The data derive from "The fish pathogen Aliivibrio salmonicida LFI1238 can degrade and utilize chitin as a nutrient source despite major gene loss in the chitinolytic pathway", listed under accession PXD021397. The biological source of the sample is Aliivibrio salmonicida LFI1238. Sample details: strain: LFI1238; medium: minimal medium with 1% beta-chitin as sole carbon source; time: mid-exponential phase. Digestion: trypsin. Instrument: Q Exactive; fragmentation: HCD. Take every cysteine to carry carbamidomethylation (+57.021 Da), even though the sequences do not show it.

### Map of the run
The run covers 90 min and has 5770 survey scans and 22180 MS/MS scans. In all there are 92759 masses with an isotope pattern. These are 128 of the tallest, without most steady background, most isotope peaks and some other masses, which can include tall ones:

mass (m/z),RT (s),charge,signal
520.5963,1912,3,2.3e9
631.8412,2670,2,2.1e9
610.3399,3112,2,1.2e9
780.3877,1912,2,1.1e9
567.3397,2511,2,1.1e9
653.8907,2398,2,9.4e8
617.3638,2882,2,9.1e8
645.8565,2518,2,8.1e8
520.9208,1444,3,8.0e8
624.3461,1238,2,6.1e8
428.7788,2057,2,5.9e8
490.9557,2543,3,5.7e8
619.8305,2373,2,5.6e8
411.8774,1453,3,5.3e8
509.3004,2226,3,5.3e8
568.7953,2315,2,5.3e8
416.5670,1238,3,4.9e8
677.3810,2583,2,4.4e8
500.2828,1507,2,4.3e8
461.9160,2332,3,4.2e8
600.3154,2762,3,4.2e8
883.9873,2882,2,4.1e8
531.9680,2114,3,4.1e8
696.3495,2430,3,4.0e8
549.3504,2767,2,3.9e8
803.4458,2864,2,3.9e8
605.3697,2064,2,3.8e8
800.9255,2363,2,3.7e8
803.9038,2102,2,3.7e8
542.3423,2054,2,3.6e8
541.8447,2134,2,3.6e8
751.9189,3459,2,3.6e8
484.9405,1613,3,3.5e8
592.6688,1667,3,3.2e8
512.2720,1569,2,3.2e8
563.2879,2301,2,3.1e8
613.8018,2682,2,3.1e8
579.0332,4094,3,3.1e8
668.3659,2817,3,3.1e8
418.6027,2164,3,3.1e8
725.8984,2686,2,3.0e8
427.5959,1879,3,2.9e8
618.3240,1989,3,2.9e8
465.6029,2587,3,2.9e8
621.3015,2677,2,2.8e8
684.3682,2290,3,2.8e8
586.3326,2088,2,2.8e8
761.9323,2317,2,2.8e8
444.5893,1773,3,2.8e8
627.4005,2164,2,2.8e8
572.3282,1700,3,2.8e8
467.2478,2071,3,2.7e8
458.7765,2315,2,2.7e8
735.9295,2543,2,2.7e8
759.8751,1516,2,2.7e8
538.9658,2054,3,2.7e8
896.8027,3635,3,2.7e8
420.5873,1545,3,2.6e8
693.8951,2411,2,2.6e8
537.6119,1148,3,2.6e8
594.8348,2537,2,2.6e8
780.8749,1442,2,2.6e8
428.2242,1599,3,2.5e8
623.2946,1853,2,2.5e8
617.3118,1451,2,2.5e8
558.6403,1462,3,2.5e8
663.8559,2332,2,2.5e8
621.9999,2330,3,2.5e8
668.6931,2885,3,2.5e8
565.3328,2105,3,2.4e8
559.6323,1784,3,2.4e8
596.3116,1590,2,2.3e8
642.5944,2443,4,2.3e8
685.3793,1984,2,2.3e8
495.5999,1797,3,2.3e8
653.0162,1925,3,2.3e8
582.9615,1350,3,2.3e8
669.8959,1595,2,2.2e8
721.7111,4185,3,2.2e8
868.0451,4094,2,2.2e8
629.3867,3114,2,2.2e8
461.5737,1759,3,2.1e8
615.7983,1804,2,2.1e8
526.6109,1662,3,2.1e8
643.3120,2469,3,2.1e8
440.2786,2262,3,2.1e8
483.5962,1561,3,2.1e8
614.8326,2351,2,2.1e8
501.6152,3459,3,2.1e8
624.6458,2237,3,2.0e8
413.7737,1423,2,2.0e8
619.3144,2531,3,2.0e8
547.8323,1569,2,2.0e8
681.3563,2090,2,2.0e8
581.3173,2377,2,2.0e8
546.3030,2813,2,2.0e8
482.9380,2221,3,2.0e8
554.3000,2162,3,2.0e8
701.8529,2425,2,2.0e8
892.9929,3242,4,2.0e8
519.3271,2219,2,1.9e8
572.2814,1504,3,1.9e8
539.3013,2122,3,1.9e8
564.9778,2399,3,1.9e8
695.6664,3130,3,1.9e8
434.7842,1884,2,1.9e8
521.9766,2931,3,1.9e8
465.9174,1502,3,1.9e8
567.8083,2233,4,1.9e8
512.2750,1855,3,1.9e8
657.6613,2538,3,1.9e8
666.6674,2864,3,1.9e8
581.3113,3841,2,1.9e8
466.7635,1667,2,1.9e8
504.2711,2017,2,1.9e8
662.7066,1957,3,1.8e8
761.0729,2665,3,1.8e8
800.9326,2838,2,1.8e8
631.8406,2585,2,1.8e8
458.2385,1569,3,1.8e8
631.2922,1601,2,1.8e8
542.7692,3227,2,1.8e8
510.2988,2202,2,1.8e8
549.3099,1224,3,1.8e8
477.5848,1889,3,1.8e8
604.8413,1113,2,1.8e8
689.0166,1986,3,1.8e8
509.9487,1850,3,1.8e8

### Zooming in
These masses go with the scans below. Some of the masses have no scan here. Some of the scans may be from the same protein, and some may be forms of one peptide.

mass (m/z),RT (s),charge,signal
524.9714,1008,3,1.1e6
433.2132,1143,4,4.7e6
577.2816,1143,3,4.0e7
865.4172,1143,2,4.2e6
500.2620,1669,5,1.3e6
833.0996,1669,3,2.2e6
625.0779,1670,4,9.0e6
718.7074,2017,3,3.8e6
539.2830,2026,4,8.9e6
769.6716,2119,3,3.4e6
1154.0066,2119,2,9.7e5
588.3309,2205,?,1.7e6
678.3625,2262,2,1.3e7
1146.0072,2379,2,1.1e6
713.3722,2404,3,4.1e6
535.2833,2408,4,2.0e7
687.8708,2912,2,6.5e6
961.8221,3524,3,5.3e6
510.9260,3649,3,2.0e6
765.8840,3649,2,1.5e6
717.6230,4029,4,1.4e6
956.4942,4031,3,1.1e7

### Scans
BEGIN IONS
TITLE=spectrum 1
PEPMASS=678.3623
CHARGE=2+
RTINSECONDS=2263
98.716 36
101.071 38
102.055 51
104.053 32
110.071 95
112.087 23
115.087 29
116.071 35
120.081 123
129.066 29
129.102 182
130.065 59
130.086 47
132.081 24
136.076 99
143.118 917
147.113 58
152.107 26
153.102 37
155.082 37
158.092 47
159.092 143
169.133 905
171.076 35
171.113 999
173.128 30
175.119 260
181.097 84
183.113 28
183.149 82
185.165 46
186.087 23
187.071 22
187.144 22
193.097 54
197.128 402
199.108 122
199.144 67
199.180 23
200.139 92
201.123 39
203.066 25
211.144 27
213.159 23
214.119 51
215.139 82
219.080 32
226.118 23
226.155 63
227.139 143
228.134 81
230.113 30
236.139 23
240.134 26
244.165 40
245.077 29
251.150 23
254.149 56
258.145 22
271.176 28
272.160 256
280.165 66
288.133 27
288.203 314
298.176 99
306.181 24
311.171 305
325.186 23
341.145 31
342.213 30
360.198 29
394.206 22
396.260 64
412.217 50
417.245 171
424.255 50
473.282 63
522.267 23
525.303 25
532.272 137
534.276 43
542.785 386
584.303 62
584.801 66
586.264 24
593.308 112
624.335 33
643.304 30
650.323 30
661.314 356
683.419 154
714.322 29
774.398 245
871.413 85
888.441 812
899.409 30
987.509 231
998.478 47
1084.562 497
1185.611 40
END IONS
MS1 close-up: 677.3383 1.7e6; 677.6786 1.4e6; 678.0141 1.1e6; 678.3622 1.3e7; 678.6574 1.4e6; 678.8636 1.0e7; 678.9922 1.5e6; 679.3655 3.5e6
Fragment assignments:
171.113,b2
143.118,a2
169.133,internal PV-CO
888.441,y7
1084.562,y9
197.128,internal PV
542.785,y9^2+
661.314,y5
288.203,y2
311.171,internal PVN
175.119,y1
272.160,b3
774.398,y6
987.509,y8
417.245,y3
532.272,y4
199.108,internal TP
593.308,y10^2+
298.176,internal TPV
200.139,internal NI-CO
871.413,y7-NH3
181.097,internal TP-H2O
215.139,internal IT
228.134,internal NI
280.165,internal TPV-H2O
584.801,y10-H2O^2+ isotope
584.303,y10-H2O^2+
254.149,b3-H2O
102.055,immonium E
214.119,internal VN
412.217,internal TPVN
424.255,internal PVNI
158.092,y1-NH3
534.276,y9-NH3^2+
1185.611,y10
244.165,a3
153.102,b2-H2O
643.304,y5-H2O
245.077,internal ED
271.176,y2-NH3
112.087,immonium R-NH3
187.144,internal IT-CO
Sequences that fit:
#1 GITPVNIEDELR, firm

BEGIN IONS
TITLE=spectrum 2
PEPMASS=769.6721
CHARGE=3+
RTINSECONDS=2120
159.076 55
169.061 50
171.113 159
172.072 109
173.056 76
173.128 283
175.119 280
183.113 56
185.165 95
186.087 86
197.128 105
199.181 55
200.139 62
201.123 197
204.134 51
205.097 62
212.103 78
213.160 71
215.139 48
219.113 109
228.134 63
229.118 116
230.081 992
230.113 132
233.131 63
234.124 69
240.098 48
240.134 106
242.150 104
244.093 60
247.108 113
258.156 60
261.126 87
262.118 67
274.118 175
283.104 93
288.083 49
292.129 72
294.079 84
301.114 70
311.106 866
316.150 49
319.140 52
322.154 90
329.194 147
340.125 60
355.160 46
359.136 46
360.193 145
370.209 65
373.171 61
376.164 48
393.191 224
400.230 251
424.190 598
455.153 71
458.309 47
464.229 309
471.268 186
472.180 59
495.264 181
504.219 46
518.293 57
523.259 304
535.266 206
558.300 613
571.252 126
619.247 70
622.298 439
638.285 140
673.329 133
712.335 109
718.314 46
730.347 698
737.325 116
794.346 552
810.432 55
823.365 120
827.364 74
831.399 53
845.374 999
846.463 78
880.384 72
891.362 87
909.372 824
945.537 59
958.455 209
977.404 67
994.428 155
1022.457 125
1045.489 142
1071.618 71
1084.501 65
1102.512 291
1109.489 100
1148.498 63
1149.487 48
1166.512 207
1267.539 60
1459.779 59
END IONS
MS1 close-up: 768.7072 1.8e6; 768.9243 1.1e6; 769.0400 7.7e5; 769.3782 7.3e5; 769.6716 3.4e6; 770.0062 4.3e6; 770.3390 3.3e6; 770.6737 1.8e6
Fragment assignments:
845.374,y9-CH4SO
311.106,b2
909.372,y9
730.347,y8-CH4SO
558.300,y6-CH4SO
424.190,b3
794.346,y8
622.298,y6
464.229,y4
523.259,b4
1102.512,y12-CH4SO
175.119,y1
400.230,y4-CH4SO
393.191,y3
958.455,y10-CH4SO
1166.512,y12
535.266,y5
471.268,y5-CH4SO
495.264,a4
274.118,internal FGS-H2O
994.428,b9
329.194,y3-CH4SO
360.193,b3-CH4SO
1045.489,y11-CH4SO
638.285,b5
673.329,y7-CH4SO
230.113,internal SAA
1022.457,y10
823.365,b7
737.325,y7
247.108,b2-CH4SO
1109.489,y11
322.154,y2
891.362,y9-H2O
212.103,internal SAA-H2O
292.129,internal FGS
880.384,b8
301.114,internal DGQ
977.404,b9-NH3
1148.498,y12-H2O
373.171,internal GSID
258.156,y2-CH4SO
1267.539,b12-H2O
319.140,internal GNF
316.150,internal SID
288.083,internal DGD
1149.487,y12-NH3
376.164,y3-NH3
Sequences that fit:
#1 YM(ox)LVDGQGNFGSIDGDSAAAM(ox)R, firm

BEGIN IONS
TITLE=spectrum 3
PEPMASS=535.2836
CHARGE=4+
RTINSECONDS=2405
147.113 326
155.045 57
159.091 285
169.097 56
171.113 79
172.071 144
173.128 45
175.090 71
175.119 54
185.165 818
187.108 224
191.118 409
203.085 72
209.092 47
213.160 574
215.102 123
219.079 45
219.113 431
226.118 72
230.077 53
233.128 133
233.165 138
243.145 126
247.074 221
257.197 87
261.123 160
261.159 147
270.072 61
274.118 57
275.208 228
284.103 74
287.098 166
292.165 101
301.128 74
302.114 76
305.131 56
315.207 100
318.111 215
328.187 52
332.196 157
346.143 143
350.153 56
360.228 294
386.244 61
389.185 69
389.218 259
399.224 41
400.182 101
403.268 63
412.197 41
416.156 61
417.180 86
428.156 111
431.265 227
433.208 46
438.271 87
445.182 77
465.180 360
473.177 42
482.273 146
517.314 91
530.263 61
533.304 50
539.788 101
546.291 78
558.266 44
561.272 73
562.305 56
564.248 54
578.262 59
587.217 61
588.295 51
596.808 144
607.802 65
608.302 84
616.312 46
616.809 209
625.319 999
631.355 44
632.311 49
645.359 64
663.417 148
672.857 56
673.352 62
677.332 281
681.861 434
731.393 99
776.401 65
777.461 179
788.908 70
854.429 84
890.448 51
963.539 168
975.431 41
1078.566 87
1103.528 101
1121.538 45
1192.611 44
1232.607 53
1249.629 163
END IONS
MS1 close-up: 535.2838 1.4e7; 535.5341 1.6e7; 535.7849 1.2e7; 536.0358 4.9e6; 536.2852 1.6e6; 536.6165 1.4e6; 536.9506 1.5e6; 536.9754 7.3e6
Fragment assignments:
625.319,y10^2+
185.165,a2
213.160,b2
681.861,y11^2+
219.113,internal FA
191.118,internal FA-CO
465.180,internal FAMD
147.113,y1
360.228,b3
159.091,immonium W
677.332,b6
389.218,internal KPY
275.208,y2
431.265,b4
187.108,internal DV-CO
247.074,internal MD
318.111,internal AMD
616.809,y10-NH3^2+
777.461,y6
963.539,y7
287.098,internal GND
1249.629,y10
261.123,internal PY
332.196,internal LFA
663.417,y5
261.159,internal LF
482.273,y7^2+
596.808,y9^2+
172.071,internal GN
346.143,internal MDV
233.165,internal LF-CO
233.128,internal PY-CO
243.145,internal NK
215.102,internal DV
539.788,y8^2+
400.182,internal LGND
292.165,internal YK
731.393,y12^2+
517.314,y4-H2O
1078.566,y8
257.197,y2-H2O
438.271,y3
417.180,internal AMDV
854.429,y14^2+
171.113,internal LG
302.114,internal DW
301.128,internal WN
203.085,internal AM
175.090,internal AM-CO
788.908,y13^2+
776.401,b7
403.268,a4
673.352,y11-NH3^2+
416.156,internal NDW
274.118,internal DW-CO
562.305,b5
672.857,y11-H2O^2+
350.153,internal FAM
230.077,internal ND
1232.607,y10-NH3
328.187,internal DVL
588.295,y9-NH3^2+
616.312,y10-H2O^2+
219.079,internal MD-CO
1192.611,y9
473.177,internal GNDW
Sequences that fit:
#1 VLFAMDVLGNDWNKPYKK, firm

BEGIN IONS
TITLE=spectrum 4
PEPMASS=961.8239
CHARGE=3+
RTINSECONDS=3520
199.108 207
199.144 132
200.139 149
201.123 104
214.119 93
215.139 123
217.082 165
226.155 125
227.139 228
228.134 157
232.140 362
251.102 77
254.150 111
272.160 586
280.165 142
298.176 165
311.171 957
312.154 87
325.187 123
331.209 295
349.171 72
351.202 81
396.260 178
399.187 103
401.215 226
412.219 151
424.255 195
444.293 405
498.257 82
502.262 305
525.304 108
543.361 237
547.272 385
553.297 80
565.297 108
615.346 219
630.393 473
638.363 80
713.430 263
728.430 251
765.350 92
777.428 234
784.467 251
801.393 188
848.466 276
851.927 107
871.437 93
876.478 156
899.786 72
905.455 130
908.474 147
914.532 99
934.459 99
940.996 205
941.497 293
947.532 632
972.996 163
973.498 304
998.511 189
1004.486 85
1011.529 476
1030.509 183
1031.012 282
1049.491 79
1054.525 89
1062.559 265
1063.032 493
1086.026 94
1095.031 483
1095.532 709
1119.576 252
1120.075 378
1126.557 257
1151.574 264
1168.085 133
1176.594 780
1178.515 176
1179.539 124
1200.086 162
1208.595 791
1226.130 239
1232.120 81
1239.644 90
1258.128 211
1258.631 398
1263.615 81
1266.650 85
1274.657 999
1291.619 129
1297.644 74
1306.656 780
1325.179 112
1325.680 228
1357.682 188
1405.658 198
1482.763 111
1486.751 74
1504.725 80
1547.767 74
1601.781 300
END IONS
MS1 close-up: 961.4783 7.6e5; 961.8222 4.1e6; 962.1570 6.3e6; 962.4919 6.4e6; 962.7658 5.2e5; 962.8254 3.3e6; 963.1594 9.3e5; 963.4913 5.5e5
Fragment assignments:
1274.657,y23-CH4SO^2+
311.171,internal PVN
1208.595,y21^2+
1176.594,y21-CH4SO^2+
1306.656,y23^2+
1095.532,y19^2+ isotope
947.532,y9-CH4SO
272.160,b3
1063.032,y19-CH4SO^2+
1095.031,y19^2+
1011.529,y9
630.393,y6
444.293,y4
1258.631,y22^2+ isotope
1120.075,y20-CH4SO^2+ isotope
232.140,y2
973.498,y17^2+ isotope
331.209,y3
941.497,y17-CH4SO^2+ isotope
1031.012,y18^2+ isotope
848.466,y8
1062.559,y10-CH4SO
1151.574,y20^2+
713.430,y7-CH4SO
1126.557,y10
1119.576,y20-CH4SO^2+
784.467,y8-CH4SO
1226.130,y22-CH4SO^2+
543.361,y5
777.428,y7
1258.128,y22^2+
940.996,y17-CH4SO^2+
424.255,internal PVNI
998.511,y18-CH4SO^2+
1030.509,y18^2+
298.176,internal TPV
972.996,y17^2+
1200.086,y21-NH3^2+
876.478,y16-CH4SO^2+
412.219,internal TPVN
908.474,y16^2+
280.165,internal TPV-H2O
1482.763,y14-CH4SO
254.150,b3-H2O
565.297,b6-NH3
851.927,y15^2+
1086.026,y19-H2O^2+
871.437,y23^3+
1239.644,y11
351.202,b4-H2O
553.297,internal PVNIE
1297.644,y23-H2O^2+
Sequences that fit:
#1 GITPVNIEDELRGSYLDYAM(ox)SVIVGR, firm

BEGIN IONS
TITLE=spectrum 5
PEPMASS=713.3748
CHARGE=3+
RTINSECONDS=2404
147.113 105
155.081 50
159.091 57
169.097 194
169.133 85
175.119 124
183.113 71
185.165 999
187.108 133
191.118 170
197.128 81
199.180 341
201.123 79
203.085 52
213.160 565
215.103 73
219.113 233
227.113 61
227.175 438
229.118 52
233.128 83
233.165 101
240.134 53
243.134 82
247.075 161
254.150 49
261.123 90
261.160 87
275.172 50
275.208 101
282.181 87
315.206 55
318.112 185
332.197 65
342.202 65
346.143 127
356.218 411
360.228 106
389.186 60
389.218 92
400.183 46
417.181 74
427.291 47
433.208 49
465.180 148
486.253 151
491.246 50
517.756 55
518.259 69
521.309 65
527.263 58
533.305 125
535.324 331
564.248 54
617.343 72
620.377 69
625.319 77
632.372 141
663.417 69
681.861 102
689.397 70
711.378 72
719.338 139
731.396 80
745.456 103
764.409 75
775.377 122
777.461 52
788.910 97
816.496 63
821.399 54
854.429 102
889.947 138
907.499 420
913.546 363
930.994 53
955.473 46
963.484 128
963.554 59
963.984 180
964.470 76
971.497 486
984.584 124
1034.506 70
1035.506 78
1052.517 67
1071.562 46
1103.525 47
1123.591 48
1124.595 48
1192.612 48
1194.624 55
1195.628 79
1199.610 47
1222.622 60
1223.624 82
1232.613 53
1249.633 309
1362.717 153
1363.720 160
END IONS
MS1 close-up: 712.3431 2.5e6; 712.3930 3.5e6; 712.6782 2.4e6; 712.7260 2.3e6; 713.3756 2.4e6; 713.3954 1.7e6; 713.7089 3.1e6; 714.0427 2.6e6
The same neutral mass as scan 3, at another charge and at about the same time. Shared peaks include that scan's y6, y9, y10, y10^2+, y11^2+, y12^2+, y13^2+ and y14^2+.
Fragment assignments:
185.165,a2
213.160,b2
535.324,y4
1249.633,y10
318.112,internal AMD
963.984,y16^2+ isotope
1363.720,y11 isotope
1362.717,y11
465.180,internal FAMD
889.947,y15^2+
963.484,y16^2+
346.143,internal MDV
360.228,b3
147.113,y1
681.861,y11^2+
854.429,y14^2+
275.208,y2
788.910,y13^2+
389.218,internal KPY
731.396,y12^2+
625.319,y10^2+
417.181,internal AMDV
663.417,y5
332.197,internal LFA
159.091,immonium W
1232.613,y10-NH3
777.461,y6
1192.612,y9
400.183,internal LGND
Sequences that fit:
#1 VLFAMDVLGNDWNKPYKK, firm
Likely interfering peptide: SRPYLFSNSVAPAIVSASIR (3+, m/z 712.39): y1 175.119, y5 533.305, b5 617.343, y6 632.372, y7 745.456, b6 764.409, y8 816.496, y9 913.546, y10 984.584, b9 1052.517, b11 1222.622

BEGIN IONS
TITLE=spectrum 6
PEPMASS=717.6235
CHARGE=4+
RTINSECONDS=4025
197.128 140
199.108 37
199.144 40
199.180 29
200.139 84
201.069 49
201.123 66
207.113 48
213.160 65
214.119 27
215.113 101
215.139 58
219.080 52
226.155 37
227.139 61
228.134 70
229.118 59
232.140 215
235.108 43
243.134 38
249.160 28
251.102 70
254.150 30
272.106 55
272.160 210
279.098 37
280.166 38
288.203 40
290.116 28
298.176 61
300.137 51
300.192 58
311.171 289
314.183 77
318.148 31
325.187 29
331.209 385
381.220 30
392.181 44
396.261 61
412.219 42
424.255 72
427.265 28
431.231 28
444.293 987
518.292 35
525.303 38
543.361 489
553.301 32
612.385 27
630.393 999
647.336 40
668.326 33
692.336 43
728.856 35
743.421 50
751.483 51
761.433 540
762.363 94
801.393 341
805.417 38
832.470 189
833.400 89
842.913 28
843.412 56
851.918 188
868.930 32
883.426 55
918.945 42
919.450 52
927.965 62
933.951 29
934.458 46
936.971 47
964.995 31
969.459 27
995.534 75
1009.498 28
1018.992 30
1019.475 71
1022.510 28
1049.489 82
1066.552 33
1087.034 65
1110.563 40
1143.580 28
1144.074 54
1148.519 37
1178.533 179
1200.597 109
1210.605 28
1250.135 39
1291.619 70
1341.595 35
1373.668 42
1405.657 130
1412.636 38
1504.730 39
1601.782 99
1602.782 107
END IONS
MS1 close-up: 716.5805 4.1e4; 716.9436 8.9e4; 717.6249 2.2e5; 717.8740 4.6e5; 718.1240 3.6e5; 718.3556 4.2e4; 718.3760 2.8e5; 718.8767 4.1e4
Relative to scan 4, the neutral mass is about 15.98 Da lighter. Shared peaks include that scan's b3, y2, y3, y4, y5 and y6. Shifted by that mass, divided by the ion's charge: that scan's y7 to 761.433, y8 to 832.470, y9 to 995.534, y10 to 1110.563, y17^2+ to 964.995.
Fragment assignments:
630.393,y6
444.293,y4
761.433,y7
543.361,y5
331.209,y3
311.171,internal PVN
232.140,y2
272.160,b3
832.470,y8
197.128,internal PV
1200.597,y21^2+
215.113,y2-NH3
200.139,internal NI-CO
314.183,y3-NH3
995.534,y9
424.255,internal PVNI
228.134,internal NI
251.102,internal SY
201.123,internal LD-CO
1087.034,y19^2+
213.160,internal VI
927.965,b17-H2O^2+
298.176,internal TPV
229.118,internal LD
215.139,internal IT
300.192,internal SVI
272.106,internal AMS-H2O
1144.074,y20^2+ isotope
219.080,internal MS
300.137,internal MSV-H2O
743.421,y7-H2O
201.069,internal MS-H2O
207.113,internal YA-CO
936.971,b17^2+
392.181,internal YLD
235.108,internal YA
412.219,internal TPVN
1110.563,y10
1250.135,y22^2+
243.134,internal IE
280.166,internal TPV-H2O
199.108,internal TP
279.098,internal DY
728.856,y13-NH3^2+
668.326,internal PVNIED
553.301,internal PVNIE
964.995,y17^2+
318.148,internal MSV
381.220,y7^2+
254.150,b3-H2O
290.116,internal AMS
431.231,internal MSVI
427.265,y4-NH3
1022.510,y18^2+
1009.498,b18-H2O^2+
1143.580,y20^2+
214.119,internal VN
612.385,y6-H2O
Sequences that fit:
#1 GITPVNIEDELRGSYLDYAMSVIVGR, firm

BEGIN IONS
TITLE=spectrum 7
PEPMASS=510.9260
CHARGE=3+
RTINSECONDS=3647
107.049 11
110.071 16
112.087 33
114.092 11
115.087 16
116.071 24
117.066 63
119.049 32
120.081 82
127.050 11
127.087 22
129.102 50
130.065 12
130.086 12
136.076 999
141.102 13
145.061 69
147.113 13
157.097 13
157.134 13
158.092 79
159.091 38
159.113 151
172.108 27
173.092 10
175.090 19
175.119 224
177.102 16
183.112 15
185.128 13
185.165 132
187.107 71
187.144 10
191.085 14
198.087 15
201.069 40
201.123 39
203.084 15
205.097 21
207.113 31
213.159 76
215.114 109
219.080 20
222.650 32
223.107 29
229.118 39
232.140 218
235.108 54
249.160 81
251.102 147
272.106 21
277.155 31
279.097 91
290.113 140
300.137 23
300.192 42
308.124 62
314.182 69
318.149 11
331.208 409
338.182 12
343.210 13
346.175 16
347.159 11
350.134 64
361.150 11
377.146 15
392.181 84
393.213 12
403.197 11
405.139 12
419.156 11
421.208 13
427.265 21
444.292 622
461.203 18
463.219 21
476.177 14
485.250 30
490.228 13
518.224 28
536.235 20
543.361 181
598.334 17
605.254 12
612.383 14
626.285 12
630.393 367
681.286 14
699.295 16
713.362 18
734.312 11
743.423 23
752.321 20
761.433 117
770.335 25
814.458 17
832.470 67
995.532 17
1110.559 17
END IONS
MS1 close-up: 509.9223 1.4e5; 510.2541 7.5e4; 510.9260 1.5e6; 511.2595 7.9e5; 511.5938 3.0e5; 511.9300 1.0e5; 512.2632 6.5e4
Relative to scan 6, this peptide measures about 1336.71 Da lighter. Recurring here: scan 6's y3, y4, y5, y6, y7, y8, y9 and y10.
Fragment assignments:
136.076,immonium Y
444.292,y4
331.208,y3
630.393,y6
175.119,y1
232.140,y2
543.361,y5
159.113,internal SV-CO
251.102,internal SY
290.113,b3-H2O
185.165,internal VI-CO
761.433,y7
215.114,y2-NH3
279.097,internal DY
392.181,internal YLD
249.160,internal YL-CO
158.092,y1-NH3
213.159,internal VI
187.107,internal SV
145.061,b2
314.182,y3-NH3
832.470,y8
350.134,internal DYA
117.066,a2
308.124,b3
235.108,internal YA
129.102,internal VG-CO
300.192,internal SVI
201.069,internal MS-H2O
201.123,internal LD-CO
229.118,internal LD
112.087,immonium R-NH3
222.650,y4^2+
277.155,internal YL
207.113,internal YA-CO
223.107,internal SY-CO
518.224,b5-H2O
770.335,b7
743.423,y7-H2O
300.137,internal MSV-H2O
463.219,internal LDYA
427.265,y4-NH3
219.080,internal MS
536.235,b5
752.321,b7-H2O
175.090,internal AM-CO
814.458,y8-H2O
995.532,y9
1110.559,y10
699.295,b6
203.084,internal AM
191.085,internal MS-CO
681.286,b6-H2O
612.383,y6-H2O
157.097,internal VG
421.208,b4
393.213,a4
318.149,internal MSV
403.197,b4-H2O
127.050,b2-H2O
Sequences that fit:
#1 GSYLDYAMSVIVGR, firm

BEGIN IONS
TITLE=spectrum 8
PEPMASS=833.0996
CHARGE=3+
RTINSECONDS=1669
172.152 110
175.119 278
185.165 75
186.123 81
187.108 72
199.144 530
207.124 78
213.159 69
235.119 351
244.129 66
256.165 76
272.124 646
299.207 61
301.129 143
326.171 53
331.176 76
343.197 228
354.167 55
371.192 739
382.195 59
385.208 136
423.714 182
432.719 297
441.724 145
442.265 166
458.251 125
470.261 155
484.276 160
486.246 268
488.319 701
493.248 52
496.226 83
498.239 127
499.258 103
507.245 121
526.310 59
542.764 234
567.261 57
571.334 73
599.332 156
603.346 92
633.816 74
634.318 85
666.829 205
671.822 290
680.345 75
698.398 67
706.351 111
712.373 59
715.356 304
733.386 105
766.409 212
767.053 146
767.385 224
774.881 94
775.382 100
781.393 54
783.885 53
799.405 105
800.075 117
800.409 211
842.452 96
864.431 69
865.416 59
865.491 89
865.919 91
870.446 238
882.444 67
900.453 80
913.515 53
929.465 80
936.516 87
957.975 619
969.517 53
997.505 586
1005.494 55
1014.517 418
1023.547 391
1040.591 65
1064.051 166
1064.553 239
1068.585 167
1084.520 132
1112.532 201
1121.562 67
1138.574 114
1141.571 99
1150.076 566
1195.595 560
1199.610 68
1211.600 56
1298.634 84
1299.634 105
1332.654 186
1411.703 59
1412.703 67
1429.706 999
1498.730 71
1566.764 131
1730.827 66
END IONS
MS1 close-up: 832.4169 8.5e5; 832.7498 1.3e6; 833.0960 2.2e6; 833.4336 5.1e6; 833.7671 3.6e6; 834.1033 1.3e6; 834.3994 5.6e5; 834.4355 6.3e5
Fragment assignments:
1429.706,y13
371.192,b4
488.319,y4
272.124,internal VGD
957.975,y17^2+
1150.076,y21^2+
1195.595,y11
199.144,b2
1014.517,y18^2+
1023.547,y9
235.119,internal HP
715.356,y13^2+
175.119,y1
486.246,internal GKYH
1064.553,y19^2+ isotope
343.197,a4
767.385,y21^3+ isotope
766.409,y6
800.409,y22^3+ isotope
666.829,y12^2+
1332.654,y12
1068.585,b10
1064.051,y19^2+
442.265,a5
470.261,b5
767.053,y21^3+
301.129,internal YH
385.208,internal GDVI
1566.764,y14
800.075,y22^3+
1138.574,y10
706.351,y13-H2O^2+
775.382,y14-H2O^2+ isotope
1141.571,y21-NH3^2+
774.881,y14-H2O^2+
603.346,y5
865.919,y15^2+ isotope
936.516,y8
186.123,internal GK
929.465,y16^2+
207.124,internal HP-CO
256.165,b3
185.165,internal VI-CO
213.159,internal VI
1199.610,y22^2+
1121.562,y20^2+
1412.703,y13-H2O isotope
1040.591,a10
299.207,internal IGK
865.416,y15^2+
1411.703,y13-H2O
1005.494,b19^2+
781.393,b15^2+
783.885,y14^2+
913.515,b9-H2O
Sequences that fit:
#1 VVGDVIGKYHPHGDSAVYDTIVR, firm

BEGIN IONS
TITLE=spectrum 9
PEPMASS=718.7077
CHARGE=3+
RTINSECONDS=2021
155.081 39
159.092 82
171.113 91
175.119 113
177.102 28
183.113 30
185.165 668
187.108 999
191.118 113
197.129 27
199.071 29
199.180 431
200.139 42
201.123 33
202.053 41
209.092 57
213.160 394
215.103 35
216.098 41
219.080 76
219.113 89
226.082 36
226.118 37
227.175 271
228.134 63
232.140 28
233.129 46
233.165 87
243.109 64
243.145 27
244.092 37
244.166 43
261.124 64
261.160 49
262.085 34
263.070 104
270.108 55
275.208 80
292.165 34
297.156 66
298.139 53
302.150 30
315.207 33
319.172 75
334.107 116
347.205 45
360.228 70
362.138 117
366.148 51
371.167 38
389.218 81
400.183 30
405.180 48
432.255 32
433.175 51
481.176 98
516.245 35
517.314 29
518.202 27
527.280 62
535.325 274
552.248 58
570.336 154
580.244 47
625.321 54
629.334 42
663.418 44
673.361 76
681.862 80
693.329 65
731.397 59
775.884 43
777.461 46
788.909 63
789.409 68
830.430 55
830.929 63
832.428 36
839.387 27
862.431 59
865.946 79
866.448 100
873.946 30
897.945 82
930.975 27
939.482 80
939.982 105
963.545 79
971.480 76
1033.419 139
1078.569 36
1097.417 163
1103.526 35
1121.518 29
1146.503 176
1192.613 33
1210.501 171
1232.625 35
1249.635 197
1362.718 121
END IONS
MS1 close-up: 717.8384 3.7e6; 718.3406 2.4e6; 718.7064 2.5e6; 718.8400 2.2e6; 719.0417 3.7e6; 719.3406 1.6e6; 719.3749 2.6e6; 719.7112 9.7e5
Against scan 3, this peptide measures about 16.00 Da heavier. Recurring here: that scan's y7, y8, y9, y10, y10^2+, y11^2+, y12^2+ and y13^2+. Shifted by that mass, divided by the ion's charge: that scan's b6 to 693.329, y14^2+ to 862.431.
Fragment assignments:
185.165,a2
213.160,b2
535.325,y4
1249.635,y10
1362.718,y11
362.138,internal M(ox)DV
334.107,internal AM(ox)D
939.982,y16-CH4SO^2+ isotope
866.448,y15-CH4SO^2+ isotope
481.176,internal FAM(ox)D
897.945,y15^2+
159.092,immonium W
389.218,internal KPY
939.482,y16-CH4SO^2+
275.208,y2
681.862,y11^2+
865.946,y15-CH4SO^2+
963.545,y7
971.480,y16^2+
360.228,b3
789.409,y13^2+ isotope
693.329,b6
788.909,y13^2+
830.929,y14-CH4SO^2+ isotope
731.397,y12^2+
862.431,y14^2+
830.430,y14-CH4SO^2+
625.321,y10^2+
366.148,internal FAM(ox)
433.175,internal AM(ox)DV
777.461,y6
663.418,y5
629.334,b6-CH4SO
1078.569,y8
1192.613,y9
400.183,internal LGND
517.314,y4-H2O
Sequences that fit:
#1 VLFAM(ox)DVLGNDWNKPYKK, firm

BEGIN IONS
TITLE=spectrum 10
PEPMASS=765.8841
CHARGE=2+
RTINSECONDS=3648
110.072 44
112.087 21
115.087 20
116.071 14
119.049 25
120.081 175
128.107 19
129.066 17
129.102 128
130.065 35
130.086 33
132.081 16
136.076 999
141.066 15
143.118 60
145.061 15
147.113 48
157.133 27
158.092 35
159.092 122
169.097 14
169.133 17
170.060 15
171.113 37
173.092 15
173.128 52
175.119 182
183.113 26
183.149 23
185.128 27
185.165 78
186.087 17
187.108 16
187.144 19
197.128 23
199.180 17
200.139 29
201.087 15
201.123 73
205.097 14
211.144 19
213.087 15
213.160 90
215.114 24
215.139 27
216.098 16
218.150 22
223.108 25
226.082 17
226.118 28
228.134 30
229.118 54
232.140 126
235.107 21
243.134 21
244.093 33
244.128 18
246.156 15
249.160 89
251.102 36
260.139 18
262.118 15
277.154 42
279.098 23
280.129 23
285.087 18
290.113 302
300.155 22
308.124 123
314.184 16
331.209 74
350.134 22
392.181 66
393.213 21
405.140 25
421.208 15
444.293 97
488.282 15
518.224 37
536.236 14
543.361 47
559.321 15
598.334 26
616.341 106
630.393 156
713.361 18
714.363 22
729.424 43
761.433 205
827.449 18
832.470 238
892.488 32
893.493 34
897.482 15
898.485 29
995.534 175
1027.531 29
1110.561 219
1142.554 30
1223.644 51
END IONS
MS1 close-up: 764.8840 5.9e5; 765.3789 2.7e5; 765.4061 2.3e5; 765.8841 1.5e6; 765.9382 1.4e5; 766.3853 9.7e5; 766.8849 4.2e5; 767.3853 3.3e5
Same neutral mass as scan 7, at another charge and at about the same time. The peaks in common include scan 7's y3, y4, y5, y6, y7, y8, y9 and y10.
Fragment assignments:
136.076,immonium Y
290.113,b3-H2O
832.470,y8
1110.561,y10
761.433,y7
175.119,y1
995.534,y9
630.393,y6
232.140,y2
308.124,b3
444.293,y4
213.160,internal VI
249.160,internal YL-CO
185.165,internal VI-CO
331.209,y3
201.123,internal LD-CO
392.181,internal YLD
229.118,internal LD
1223.644,y11
543.361,y5
277.154,internal YL
518.224,b5-H2O
251.102,internal SY
158.092,y1-NH3
223.108,internal SY-CO
215.114,y2-NH3
279.098,internal DY
280.129,a3
350.134,internal DYA
393.213,a4
235.107,internal YA
112.087,immonium R-NH3
314.184,y3-NH3
187.108,internal SV
145.061,b2
421.208,b4
536.236,b5
169.097,internal SV-H2O
Sequences that fit:
#1 GSYLDYAMSVIVGR, firm

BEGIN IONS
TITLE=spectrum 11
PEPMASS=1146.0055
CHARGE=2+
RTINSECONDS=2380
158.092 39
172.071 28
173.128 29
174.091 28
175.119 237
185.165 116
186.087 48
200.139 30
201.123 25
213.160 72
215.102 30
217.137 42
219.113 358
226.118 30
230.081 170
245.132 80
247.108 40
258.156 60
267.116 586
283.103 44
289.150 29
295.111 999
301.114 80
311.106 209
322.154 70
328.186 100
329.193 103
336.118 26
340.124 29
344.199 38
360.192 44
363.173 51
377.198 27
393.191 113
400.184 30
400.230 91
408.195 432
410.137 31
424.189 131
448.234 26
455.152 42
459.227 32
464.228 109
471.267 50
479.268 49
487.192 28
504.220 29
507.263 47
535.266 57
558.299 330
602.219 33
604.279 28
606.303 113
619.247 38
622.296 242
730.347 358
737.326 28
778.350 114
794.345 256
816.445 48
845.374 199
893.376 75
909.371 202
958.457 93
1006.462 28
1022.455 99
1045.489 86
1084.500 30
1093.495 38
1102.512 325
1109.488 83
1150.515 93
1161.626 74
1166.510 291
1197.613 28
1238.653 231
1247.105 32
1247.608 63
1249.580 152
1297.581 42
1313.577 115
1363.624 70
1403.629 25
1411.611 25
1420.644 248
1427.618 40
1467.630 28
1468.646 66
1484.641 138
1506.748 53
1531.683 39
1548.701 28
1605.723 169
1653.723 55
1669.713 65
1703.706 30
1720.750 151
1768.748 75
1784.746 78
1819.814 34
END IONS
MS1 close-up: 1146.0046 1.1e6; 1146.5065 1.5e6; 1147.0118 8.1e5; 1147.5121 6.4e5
Relative to scan 2, the neutral mass is about 16.00 Da lighter. Shared peaks include scan 2's y4, y5, y7, y8, y9, y10, y11 and y12. Moved by the same mass: scan 2's b2 to 295.111, b3 to 408.195, b4 to 507.263.
Fragment assignments:
295.111,b2
267.116,a2
408.195,b3
730.347,y8-CH4SO
558.299,y6-CH4SO
1102.512,y12-CH4SO
1166.510,y12
794.345,y8
1420.644,y15-CH4SO
175.119,y1
909.371,y9
845.374,y9-CH4SO
1605.723,y17-CH4SO
1249.580,y13-CH4SO
1720.750,y18-CH4SO
1484.641,y15
185.165,internal LV-CO
1313.577,y13
393.191,y3
464.228,y4
329.193,y3-CH4SO
328.186,internal LVD
1022.455,y10
958.457,y10-CH4SO
400.230,y4-CH4SO
1045.489,y11-CH4SO
1109.488,y11
245.132,internal ML
301.114,internal DGQ
1784.746,y18
213.160,internal LV
322.154,y2
1363.624,y14-CH4SO
1669.713,b16
258.156,y2-CH4SO
535.266,y5
471.267,y5-CH4SO
479.268,a4
186.087,internal GQ
507.263,b4
217.137,internal ML-CO
1427.618,y14
158.092,y1-NH3
344.199,internal MLV
1819.814,y19-CH4SO
459.227,internal MLVD
400.184,internal VDGQ
215.102,internal VD
173.128,internal SI-CO
604.279,b5-H2O
737.326,y7
1548.701,y16-CH4SO
172.071,internal GN
201.123,internal SI
Sequences that fit:
#1 YMLVDGQGNFGSIDGDSAAAM(ox)R, firm

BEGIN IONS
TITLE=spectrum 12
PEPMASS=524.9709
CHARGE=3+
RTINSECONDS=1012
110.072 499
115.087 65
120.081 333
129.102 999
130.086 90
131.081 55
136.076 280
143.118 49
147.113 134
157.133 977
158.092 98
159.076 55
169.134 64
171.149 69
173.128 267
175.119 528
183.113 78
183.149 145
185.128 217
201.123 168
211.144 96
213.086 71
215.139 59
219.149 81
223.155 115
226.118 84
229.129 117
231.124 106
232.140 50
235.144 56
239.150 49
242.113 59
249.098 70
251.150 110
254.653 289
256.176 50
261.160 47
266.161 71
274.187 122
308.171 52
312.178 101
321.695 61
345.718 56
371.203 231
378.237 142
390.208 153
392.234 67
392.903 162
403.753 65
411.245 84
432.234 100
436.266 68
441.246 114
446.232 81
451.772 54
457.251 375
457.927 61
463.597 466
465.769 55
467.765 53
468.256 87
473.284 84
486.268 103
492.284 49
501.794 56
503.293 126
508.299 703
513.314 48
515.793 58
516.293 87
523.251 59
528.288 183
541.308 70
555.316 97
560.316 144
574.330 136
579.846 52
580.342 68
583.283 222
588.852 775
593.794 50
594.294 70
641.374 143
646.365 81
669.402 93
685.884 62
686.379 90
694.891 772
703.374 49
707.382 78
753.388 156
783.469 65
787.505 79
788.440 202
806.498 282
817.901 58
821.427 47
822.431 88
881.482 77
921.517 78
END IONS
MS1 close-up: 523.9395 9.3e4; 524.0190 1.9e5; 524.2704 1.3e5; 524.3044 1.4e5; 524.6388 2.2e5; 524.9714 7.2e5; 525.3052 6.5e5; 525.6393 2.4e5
Fragment assignments:
157.133,a2
588.852,y10^2+
694.891,y12^2+
508.299,y4
175.119,y1
110.072,immonium H
463.597,y12^3+
254.653,y4^2+
806.498,y7
371.203,internal DVR
583.283,internal PDVRD
185.128,b2
312.178,y2
158.092,y1-NH3
686.379,y12-NH3^2+
468.256,internal PDVR
411.245,y3
646.365,y11^2+
921.517,y8
580.342,y10-NH3^2+
403.753,y7^2+
685.884,y12-H2O^2+
579.846,y10-H2O^2+
Sequences that fit:
#1 ALPDVRDGLKPVHR, firm
Likely interfering peptide: LGHKHPLFLAPQGR (3+, m/z 524.30): y2 232.140, b3 308.171, b4 436.266, y4 457.251, y5 528.288, y6 641.374, y7 788.440

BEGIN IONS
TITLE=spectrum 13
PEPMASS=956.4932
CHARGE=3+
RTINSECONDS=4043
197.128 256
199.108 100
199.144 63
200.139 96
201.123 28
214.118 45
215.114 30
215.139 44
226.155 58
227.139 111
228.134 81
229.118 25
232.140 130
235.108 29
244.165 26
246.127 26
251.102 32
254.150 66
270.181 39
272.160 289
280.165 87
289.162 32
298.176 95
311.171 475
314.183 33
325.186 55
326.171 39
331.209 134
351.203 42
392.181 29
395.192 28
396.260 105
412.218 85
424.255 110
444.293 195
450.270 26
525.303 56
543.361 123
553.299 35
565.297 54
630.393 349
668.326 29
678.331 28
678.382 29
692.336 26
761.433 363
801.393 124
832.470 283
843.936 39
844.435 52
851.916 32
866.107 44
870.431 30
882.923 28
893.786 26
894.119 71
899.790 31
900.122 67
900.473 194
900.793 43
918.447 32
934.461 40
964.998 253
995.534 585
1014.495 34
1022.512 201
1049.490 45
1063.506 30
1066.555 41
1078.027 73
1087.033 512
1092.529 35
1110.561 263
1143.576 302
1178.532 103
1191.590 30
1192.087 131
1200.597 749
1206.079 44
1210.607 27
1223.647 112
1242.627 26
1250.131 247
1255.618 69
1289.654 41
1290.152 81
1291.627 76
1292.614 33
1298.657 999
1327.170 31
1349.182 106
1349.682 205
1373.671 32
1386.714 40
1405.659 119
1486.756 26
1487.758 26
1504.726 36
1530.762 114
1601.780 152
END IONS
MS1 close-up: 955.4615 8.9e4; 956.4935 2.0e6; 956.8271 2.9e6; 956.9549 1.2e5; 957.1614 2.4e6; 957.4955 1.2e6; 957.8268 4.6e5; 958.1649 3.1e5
Same neutral mass as scan 6, at another charge and at about the same time. Shared peaks include that scan's y9, y10, y17^2+, y18^2+, y19^2+, y20^2+, y21^2+ and y22^2+.
Fragment assignments:
1298.657,y23^2+
1200.597,y21^2+
995.534,y9
1087.033,y19^2+
311.171,internal PVN
761.433,y7
630.393,y6
1143.576,y20^2+
272.160,b3
832.470,y8
1110.561,y10
197.128,internal PV
964.998,y17^2+
1250.131,y22^2+
1349.682,y24^2+ isotope
1022.512,y18^2+
444.293,y4
900.473,y16^2+
331.209,y3
1192.087,y21-NH3^2+
232.140,y2
543.361,y5
1530.762,y14
1223.647,y11
424.255,internal PVNI
1349.182,y24^2+
199.108,internal TP
200.139,internal NI-CO
298.176,internal TPV
280.165,internal TPV-H2O
412.218,internal TPVN
228.134,internal NI
1290.152,y23-NH3^2+
1078.027,y19-H2O^2+
900.122,y24^3+ isotope
254.150,b3-H2O
565.297,b6-NH3
844.435,y15^2+ isotope
214.118,internal VN
866.107,y23^3+
215.139,internal IT
351.203,b4-H2O
1289.654,y23-H2O^2+
1386.714,y12
270.181,internal IVG
843.936,y15^2+
553.299,internal PVNIE
314.183,y3-NH3
251.102,internal SY
899.790,y24^3+
1191.590,y21-H2O^2+
215.114,y2-NH3
235.108,internal YA
678.382,b7-NH3
668.326,internal PVNIED
392.181,internal YLD
201.123,internal LD-CO
244.165,a3
450.270,b5-H2O
229.118,internal LD
Sequences that fit:
#1 GITPVNIEDELRGSYLDYAMSVIVGR, firm

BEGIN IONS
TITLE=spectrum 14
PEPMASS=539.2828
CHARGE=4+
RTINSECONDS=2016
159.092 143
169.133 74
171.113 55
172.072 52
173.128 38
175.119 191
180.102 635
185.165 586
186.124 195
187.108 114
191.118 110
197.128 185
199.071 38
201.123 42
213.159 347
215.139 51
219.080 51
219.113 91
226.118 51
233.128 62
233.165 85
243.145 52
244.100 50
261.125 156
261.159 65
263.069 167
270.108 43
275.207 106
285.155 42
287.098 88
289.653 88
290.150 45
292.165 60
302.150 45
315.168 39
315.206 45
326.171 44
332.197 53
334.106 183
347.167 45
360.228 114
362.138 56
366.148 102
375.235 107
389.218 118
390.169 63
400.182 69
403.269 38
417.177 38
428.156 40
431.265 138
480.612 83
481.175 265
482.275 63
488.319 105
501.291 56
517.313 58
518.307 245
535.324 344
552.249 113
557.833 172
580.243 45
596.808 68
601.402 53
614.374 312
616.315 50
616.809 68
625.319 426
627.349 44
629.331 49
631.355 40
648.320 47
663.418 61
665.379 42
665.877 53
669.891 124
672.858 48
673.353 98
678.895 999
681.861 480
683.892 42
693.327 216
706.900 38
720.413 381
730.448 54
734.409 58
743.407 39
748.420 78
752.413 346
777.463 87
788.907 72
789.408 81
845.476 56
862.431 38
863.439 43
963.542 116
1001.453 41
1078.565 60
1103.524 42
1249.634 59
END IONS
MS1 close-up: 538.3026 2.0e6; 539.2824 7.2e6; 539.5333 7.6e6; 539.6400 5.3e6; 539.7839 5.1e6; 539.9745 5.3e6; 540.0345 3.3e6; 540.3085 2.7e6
The same neutral mass as scan 9, at another charge and at about the same time. Recurring here: that scan's y6, y7, y8, y10, y10^2+, y11^2+, y13^2+ and y14^2+.
Fragment assignments:
185.165,a2
681.861,y11^2+
625.319,y10^2+
213.159,b2
535.324,y4
481.175,internal FAM(ox)D
693.327,b6
334.106,internal AM(ox)D
159.092,immonium W
431.265,b4
389.218,internal KPY
963.542,y7
360.228,b3
275.207,y2
366.148,internal FAM(ox)
673.353,y11-NH3^2+
287.098,internal GND
777.463,y6
789.408,y13^2+ isotope
788.907,y13^2+
400.182,internal LGND
616.809,y10-NH3^2+
596.808,y9^2+
482.275,y7^2+
663.418,y5
1078.565,y8
1249.634,y10
517.313,y4-H2O
362.138,internal M(ox)DV
332.197,internal LFA
616.315,y10-H2O^2+
629.331,b6-CH4SO
672.858,y11-H2O^2+
285.155,internal LGN
403.269,a4
862.431,y14^2+
Sequences that fit:
#1 VLFAM(ox)DVLGNDWNKPYKK, firm
Likely interfering peptide: LM(ox)EIIRDELITVR (3+, m/z 539.64): y1 175.119, b2 261.125, y3 375.235, b3 390.169, y4 488.319, y5 601.402, y6 730.448, y7 845.476

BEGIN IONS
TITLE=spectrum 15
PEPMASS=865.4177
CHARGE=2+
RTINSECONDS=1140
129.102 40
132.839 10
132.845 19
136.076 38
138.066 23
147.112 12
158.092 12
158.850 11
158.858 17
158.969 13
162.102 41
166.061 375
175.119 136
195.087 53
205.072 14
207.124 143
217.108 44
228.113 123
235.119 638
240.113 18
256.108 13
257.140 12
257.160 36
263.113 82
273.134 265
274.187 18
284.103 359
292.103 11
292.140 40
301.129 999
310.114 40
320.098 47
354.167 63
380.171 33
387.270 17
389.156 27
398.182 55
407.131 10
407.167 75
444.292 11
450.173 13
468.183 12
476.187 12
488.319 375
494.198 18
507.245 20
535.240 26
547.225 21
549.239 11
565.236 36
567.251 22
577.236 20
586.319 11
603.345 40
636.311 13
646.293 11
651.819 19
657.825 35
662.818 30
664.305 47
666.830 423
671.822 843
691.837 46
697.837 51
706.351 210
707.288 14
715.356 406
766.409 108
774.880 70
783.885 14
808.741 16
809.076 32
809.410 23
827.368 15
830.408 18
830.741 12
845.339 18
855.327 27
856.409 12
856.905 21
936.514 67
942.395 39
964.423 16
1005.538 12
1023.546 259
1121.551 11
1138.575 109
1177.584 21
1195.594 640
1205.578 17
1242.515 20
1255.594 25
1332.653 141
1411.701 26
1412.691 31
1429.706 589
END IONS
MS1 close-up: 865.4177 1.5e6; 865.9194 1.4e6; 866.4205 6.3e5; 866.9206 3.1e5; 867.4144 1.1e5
Against scan 8, this peptide measures about 767.46 Da lighter. The peaks in common include that scan's y9, y10, y11, y12, y12^2+, y13, y13^2+ and y14^2+. Shifted by that mass: scan 8's b10 to 301.129 (b2 here).
Fragment assignments:
301.129,b2
1195.594,y11
235.119,internal HP
1429.706,y13
666.830,y12^2+
715.356,y13^2+
488.319,y4
273.134,a2
1023.546,y9
706.351,y13-H2O^2+
207.124,internal HP-CO
1332.653,y12
175.119,y1
1138.575,y10
766.409,y6
407.167,internal PHGD
774.880,y14-H2O^2+
936.514,y8
398.182,b3
195.087,internal HG
292.140,internal PHG
310.114,internal HGD
603.345,y5
136.076,immonium Y
257.160,y2-NH3
565.236,internal PHGDSA
657.825,y12-H2O^2+
380.171,b3-H2O
1412.691,y13-NH3
535.240,b4
1411.701,y13-H2O
856.905,parent-NH3^2+
1177.584,y11-H2O
1242.515,b11
507.245,a4
274.187,y2
494.198,internal PHGDS
387.270,y3
964.423,b9
783.885,y14^2+
707.288,b6
1005.538,y9-H2O
158.092,y1-NH3
856.409,parent-H2O^2+
1121.551,y10-NH3
586.319,y5-NH3
Sequences that fit:
#1 YHPHGDSAVYDTIVR, firm

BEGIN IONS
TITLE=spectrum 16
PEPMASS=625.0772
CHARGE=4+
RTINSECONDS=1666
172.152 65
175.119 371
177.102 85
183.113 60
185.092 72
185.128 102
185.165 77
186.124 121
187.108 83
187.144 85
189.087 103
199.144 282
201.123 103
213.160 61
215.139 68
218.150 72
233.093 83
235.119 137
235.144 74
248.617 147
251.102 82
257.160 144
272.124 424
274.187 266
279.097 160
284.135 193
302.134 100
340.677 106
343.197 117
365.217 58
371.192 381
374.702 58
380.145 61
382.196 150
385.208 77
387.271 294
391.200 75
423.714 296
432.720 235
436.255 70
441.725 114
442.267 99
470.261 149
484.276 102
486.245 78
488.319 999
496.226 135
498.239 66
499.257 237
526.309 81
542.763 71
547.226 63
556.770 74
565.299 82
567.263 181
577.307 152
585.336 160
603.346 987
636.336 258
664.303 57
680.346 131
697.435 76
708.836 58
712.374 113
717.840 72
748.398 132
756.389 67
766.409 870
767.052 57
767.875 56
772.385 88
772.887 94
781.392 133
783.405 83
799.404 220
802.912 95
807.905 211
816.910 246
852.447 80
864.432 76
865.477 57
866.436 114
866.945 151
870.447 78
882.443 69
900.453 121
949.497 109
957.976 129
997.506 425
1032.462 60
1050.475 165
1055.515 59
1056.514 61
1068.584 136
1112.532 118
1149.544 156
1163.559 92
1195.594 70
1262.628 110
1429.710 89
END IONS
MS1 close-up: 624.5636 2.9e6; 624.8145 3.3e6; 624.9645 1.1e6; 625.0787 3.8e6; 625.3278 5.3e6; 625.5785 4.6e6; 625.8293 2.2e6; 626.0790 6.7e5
Same neutral mass as scan 8, at another charge and at about the same time. Shared peaks include that scan's y1, y4, y5, y6, y11, y13, y17^2+ and y21^3+.
Fragment assignments:
488.319,y4
603.346,y5
766.409,y6
272.124,internal VGD
371.192,b4
175.119,y1
387.271,y3
199.144,b2
274.187,y2
816.910,b16^2+
807.905,b16-H2O^2+
279.097,internal YD
585.336,y5-H2O
866.945,b17^2+ isotope
470.261,b5
257.160,y2-NH3
235.119,internal HP
1068.584,b10
781.392,b15^2+
748.398,y6-H2O
957.976,y17^2+
186.124,internal GK
343.197,a4
866.436,b17^2+
442.267,a5
772.887,b15-H2O^2+ isotope
1429.710,y13
772.385,b15-H2O^2+
187.144,internal TI-CO
251.102,internal YD-CO
486.245,internal GKYH
185.165,internal VI-CO
385.208,internal GDVI
1195.594,y11
215.139,internal TI
213.160,internal VI
380.145,internal YDT
374.702,y6-H2O^2+
865.477,y7
767.052,y21^3+
Sequences that fit:
#1 VVGDVIGKYHPHGDSAVYDTIVR, firm

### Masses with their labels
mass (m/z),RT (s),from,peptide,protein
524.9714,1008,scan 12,ALPDVRDGLKPVHR,gyrA
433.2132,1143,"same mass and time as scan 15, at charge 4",YHPHGDSAVYDTIVR,gyrA
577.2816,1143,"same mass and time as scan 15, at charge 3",YHPHGDSAVYDTIVR,gyrA
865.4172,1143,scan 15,YHPHGDSAVYDTIVR,gyrA
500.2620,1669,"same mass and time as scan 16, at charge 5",VVGDVIGKYHPHGDSAVYDTIVR,gyrA
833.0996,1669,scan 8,VVGDVIGKYHPHGDSAVYDTIVR,gyrA
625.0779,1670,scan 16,VVGDVIGKYHPHGDSAVYDTIVR,gyrA
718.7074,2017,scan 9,VLFAM(ox)DVLGNDWNKPYKK,gyrA
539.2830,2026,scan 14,VLFAM(ox)DVLGNDWNKPYKK,gyrA
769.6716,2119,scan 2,YM(ox)LVDGQGNFGSIDGDSAAAM(ox)R,gyrA
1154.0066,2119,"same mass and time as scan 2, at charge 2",YM(ox)LVDGQGNFGSIDGDSAAAM(ox)R,gyrA
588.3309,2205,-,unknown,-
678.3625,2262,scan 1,GITPVNIEDELR,gyrA
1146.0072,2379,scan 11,YMLVDGQGNFGSIDGDSAAAM(ox)R,gyrA
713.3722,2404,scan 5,VLFAMDVLGNDWNKPYKK,gyrA
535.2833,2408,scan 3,VLFAMDVLGNDWNKPYKK,gyrA
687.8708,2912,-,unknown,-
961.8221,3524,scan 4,GITPVNIEDELRGSYLDYAM(ox)SVIVGR,gyrA
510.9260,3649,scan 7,GSYLDYAMSVIVGR,gyrA
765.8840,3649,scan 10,GSYLDYAMSVIVGR,gyrA
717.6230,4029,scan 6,GITPVNIEDELRGSYLDYAMSVIVGR,gyrA
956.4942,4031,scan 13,GITPVNIEDELRGSYLDYAMSVIVGR,gyrA

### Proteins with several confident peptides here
- Scans 1, 2, 3, 4, 5, 6, 7, 8, 9, 10, 11, 12, 13, 14, 15 and 16: 8 peptides of DNA gyrase subunit A (gyrA, B6EN41). These scans cover residues 13-52, 54-71, 75-97 and 106-127 of its 885 residues.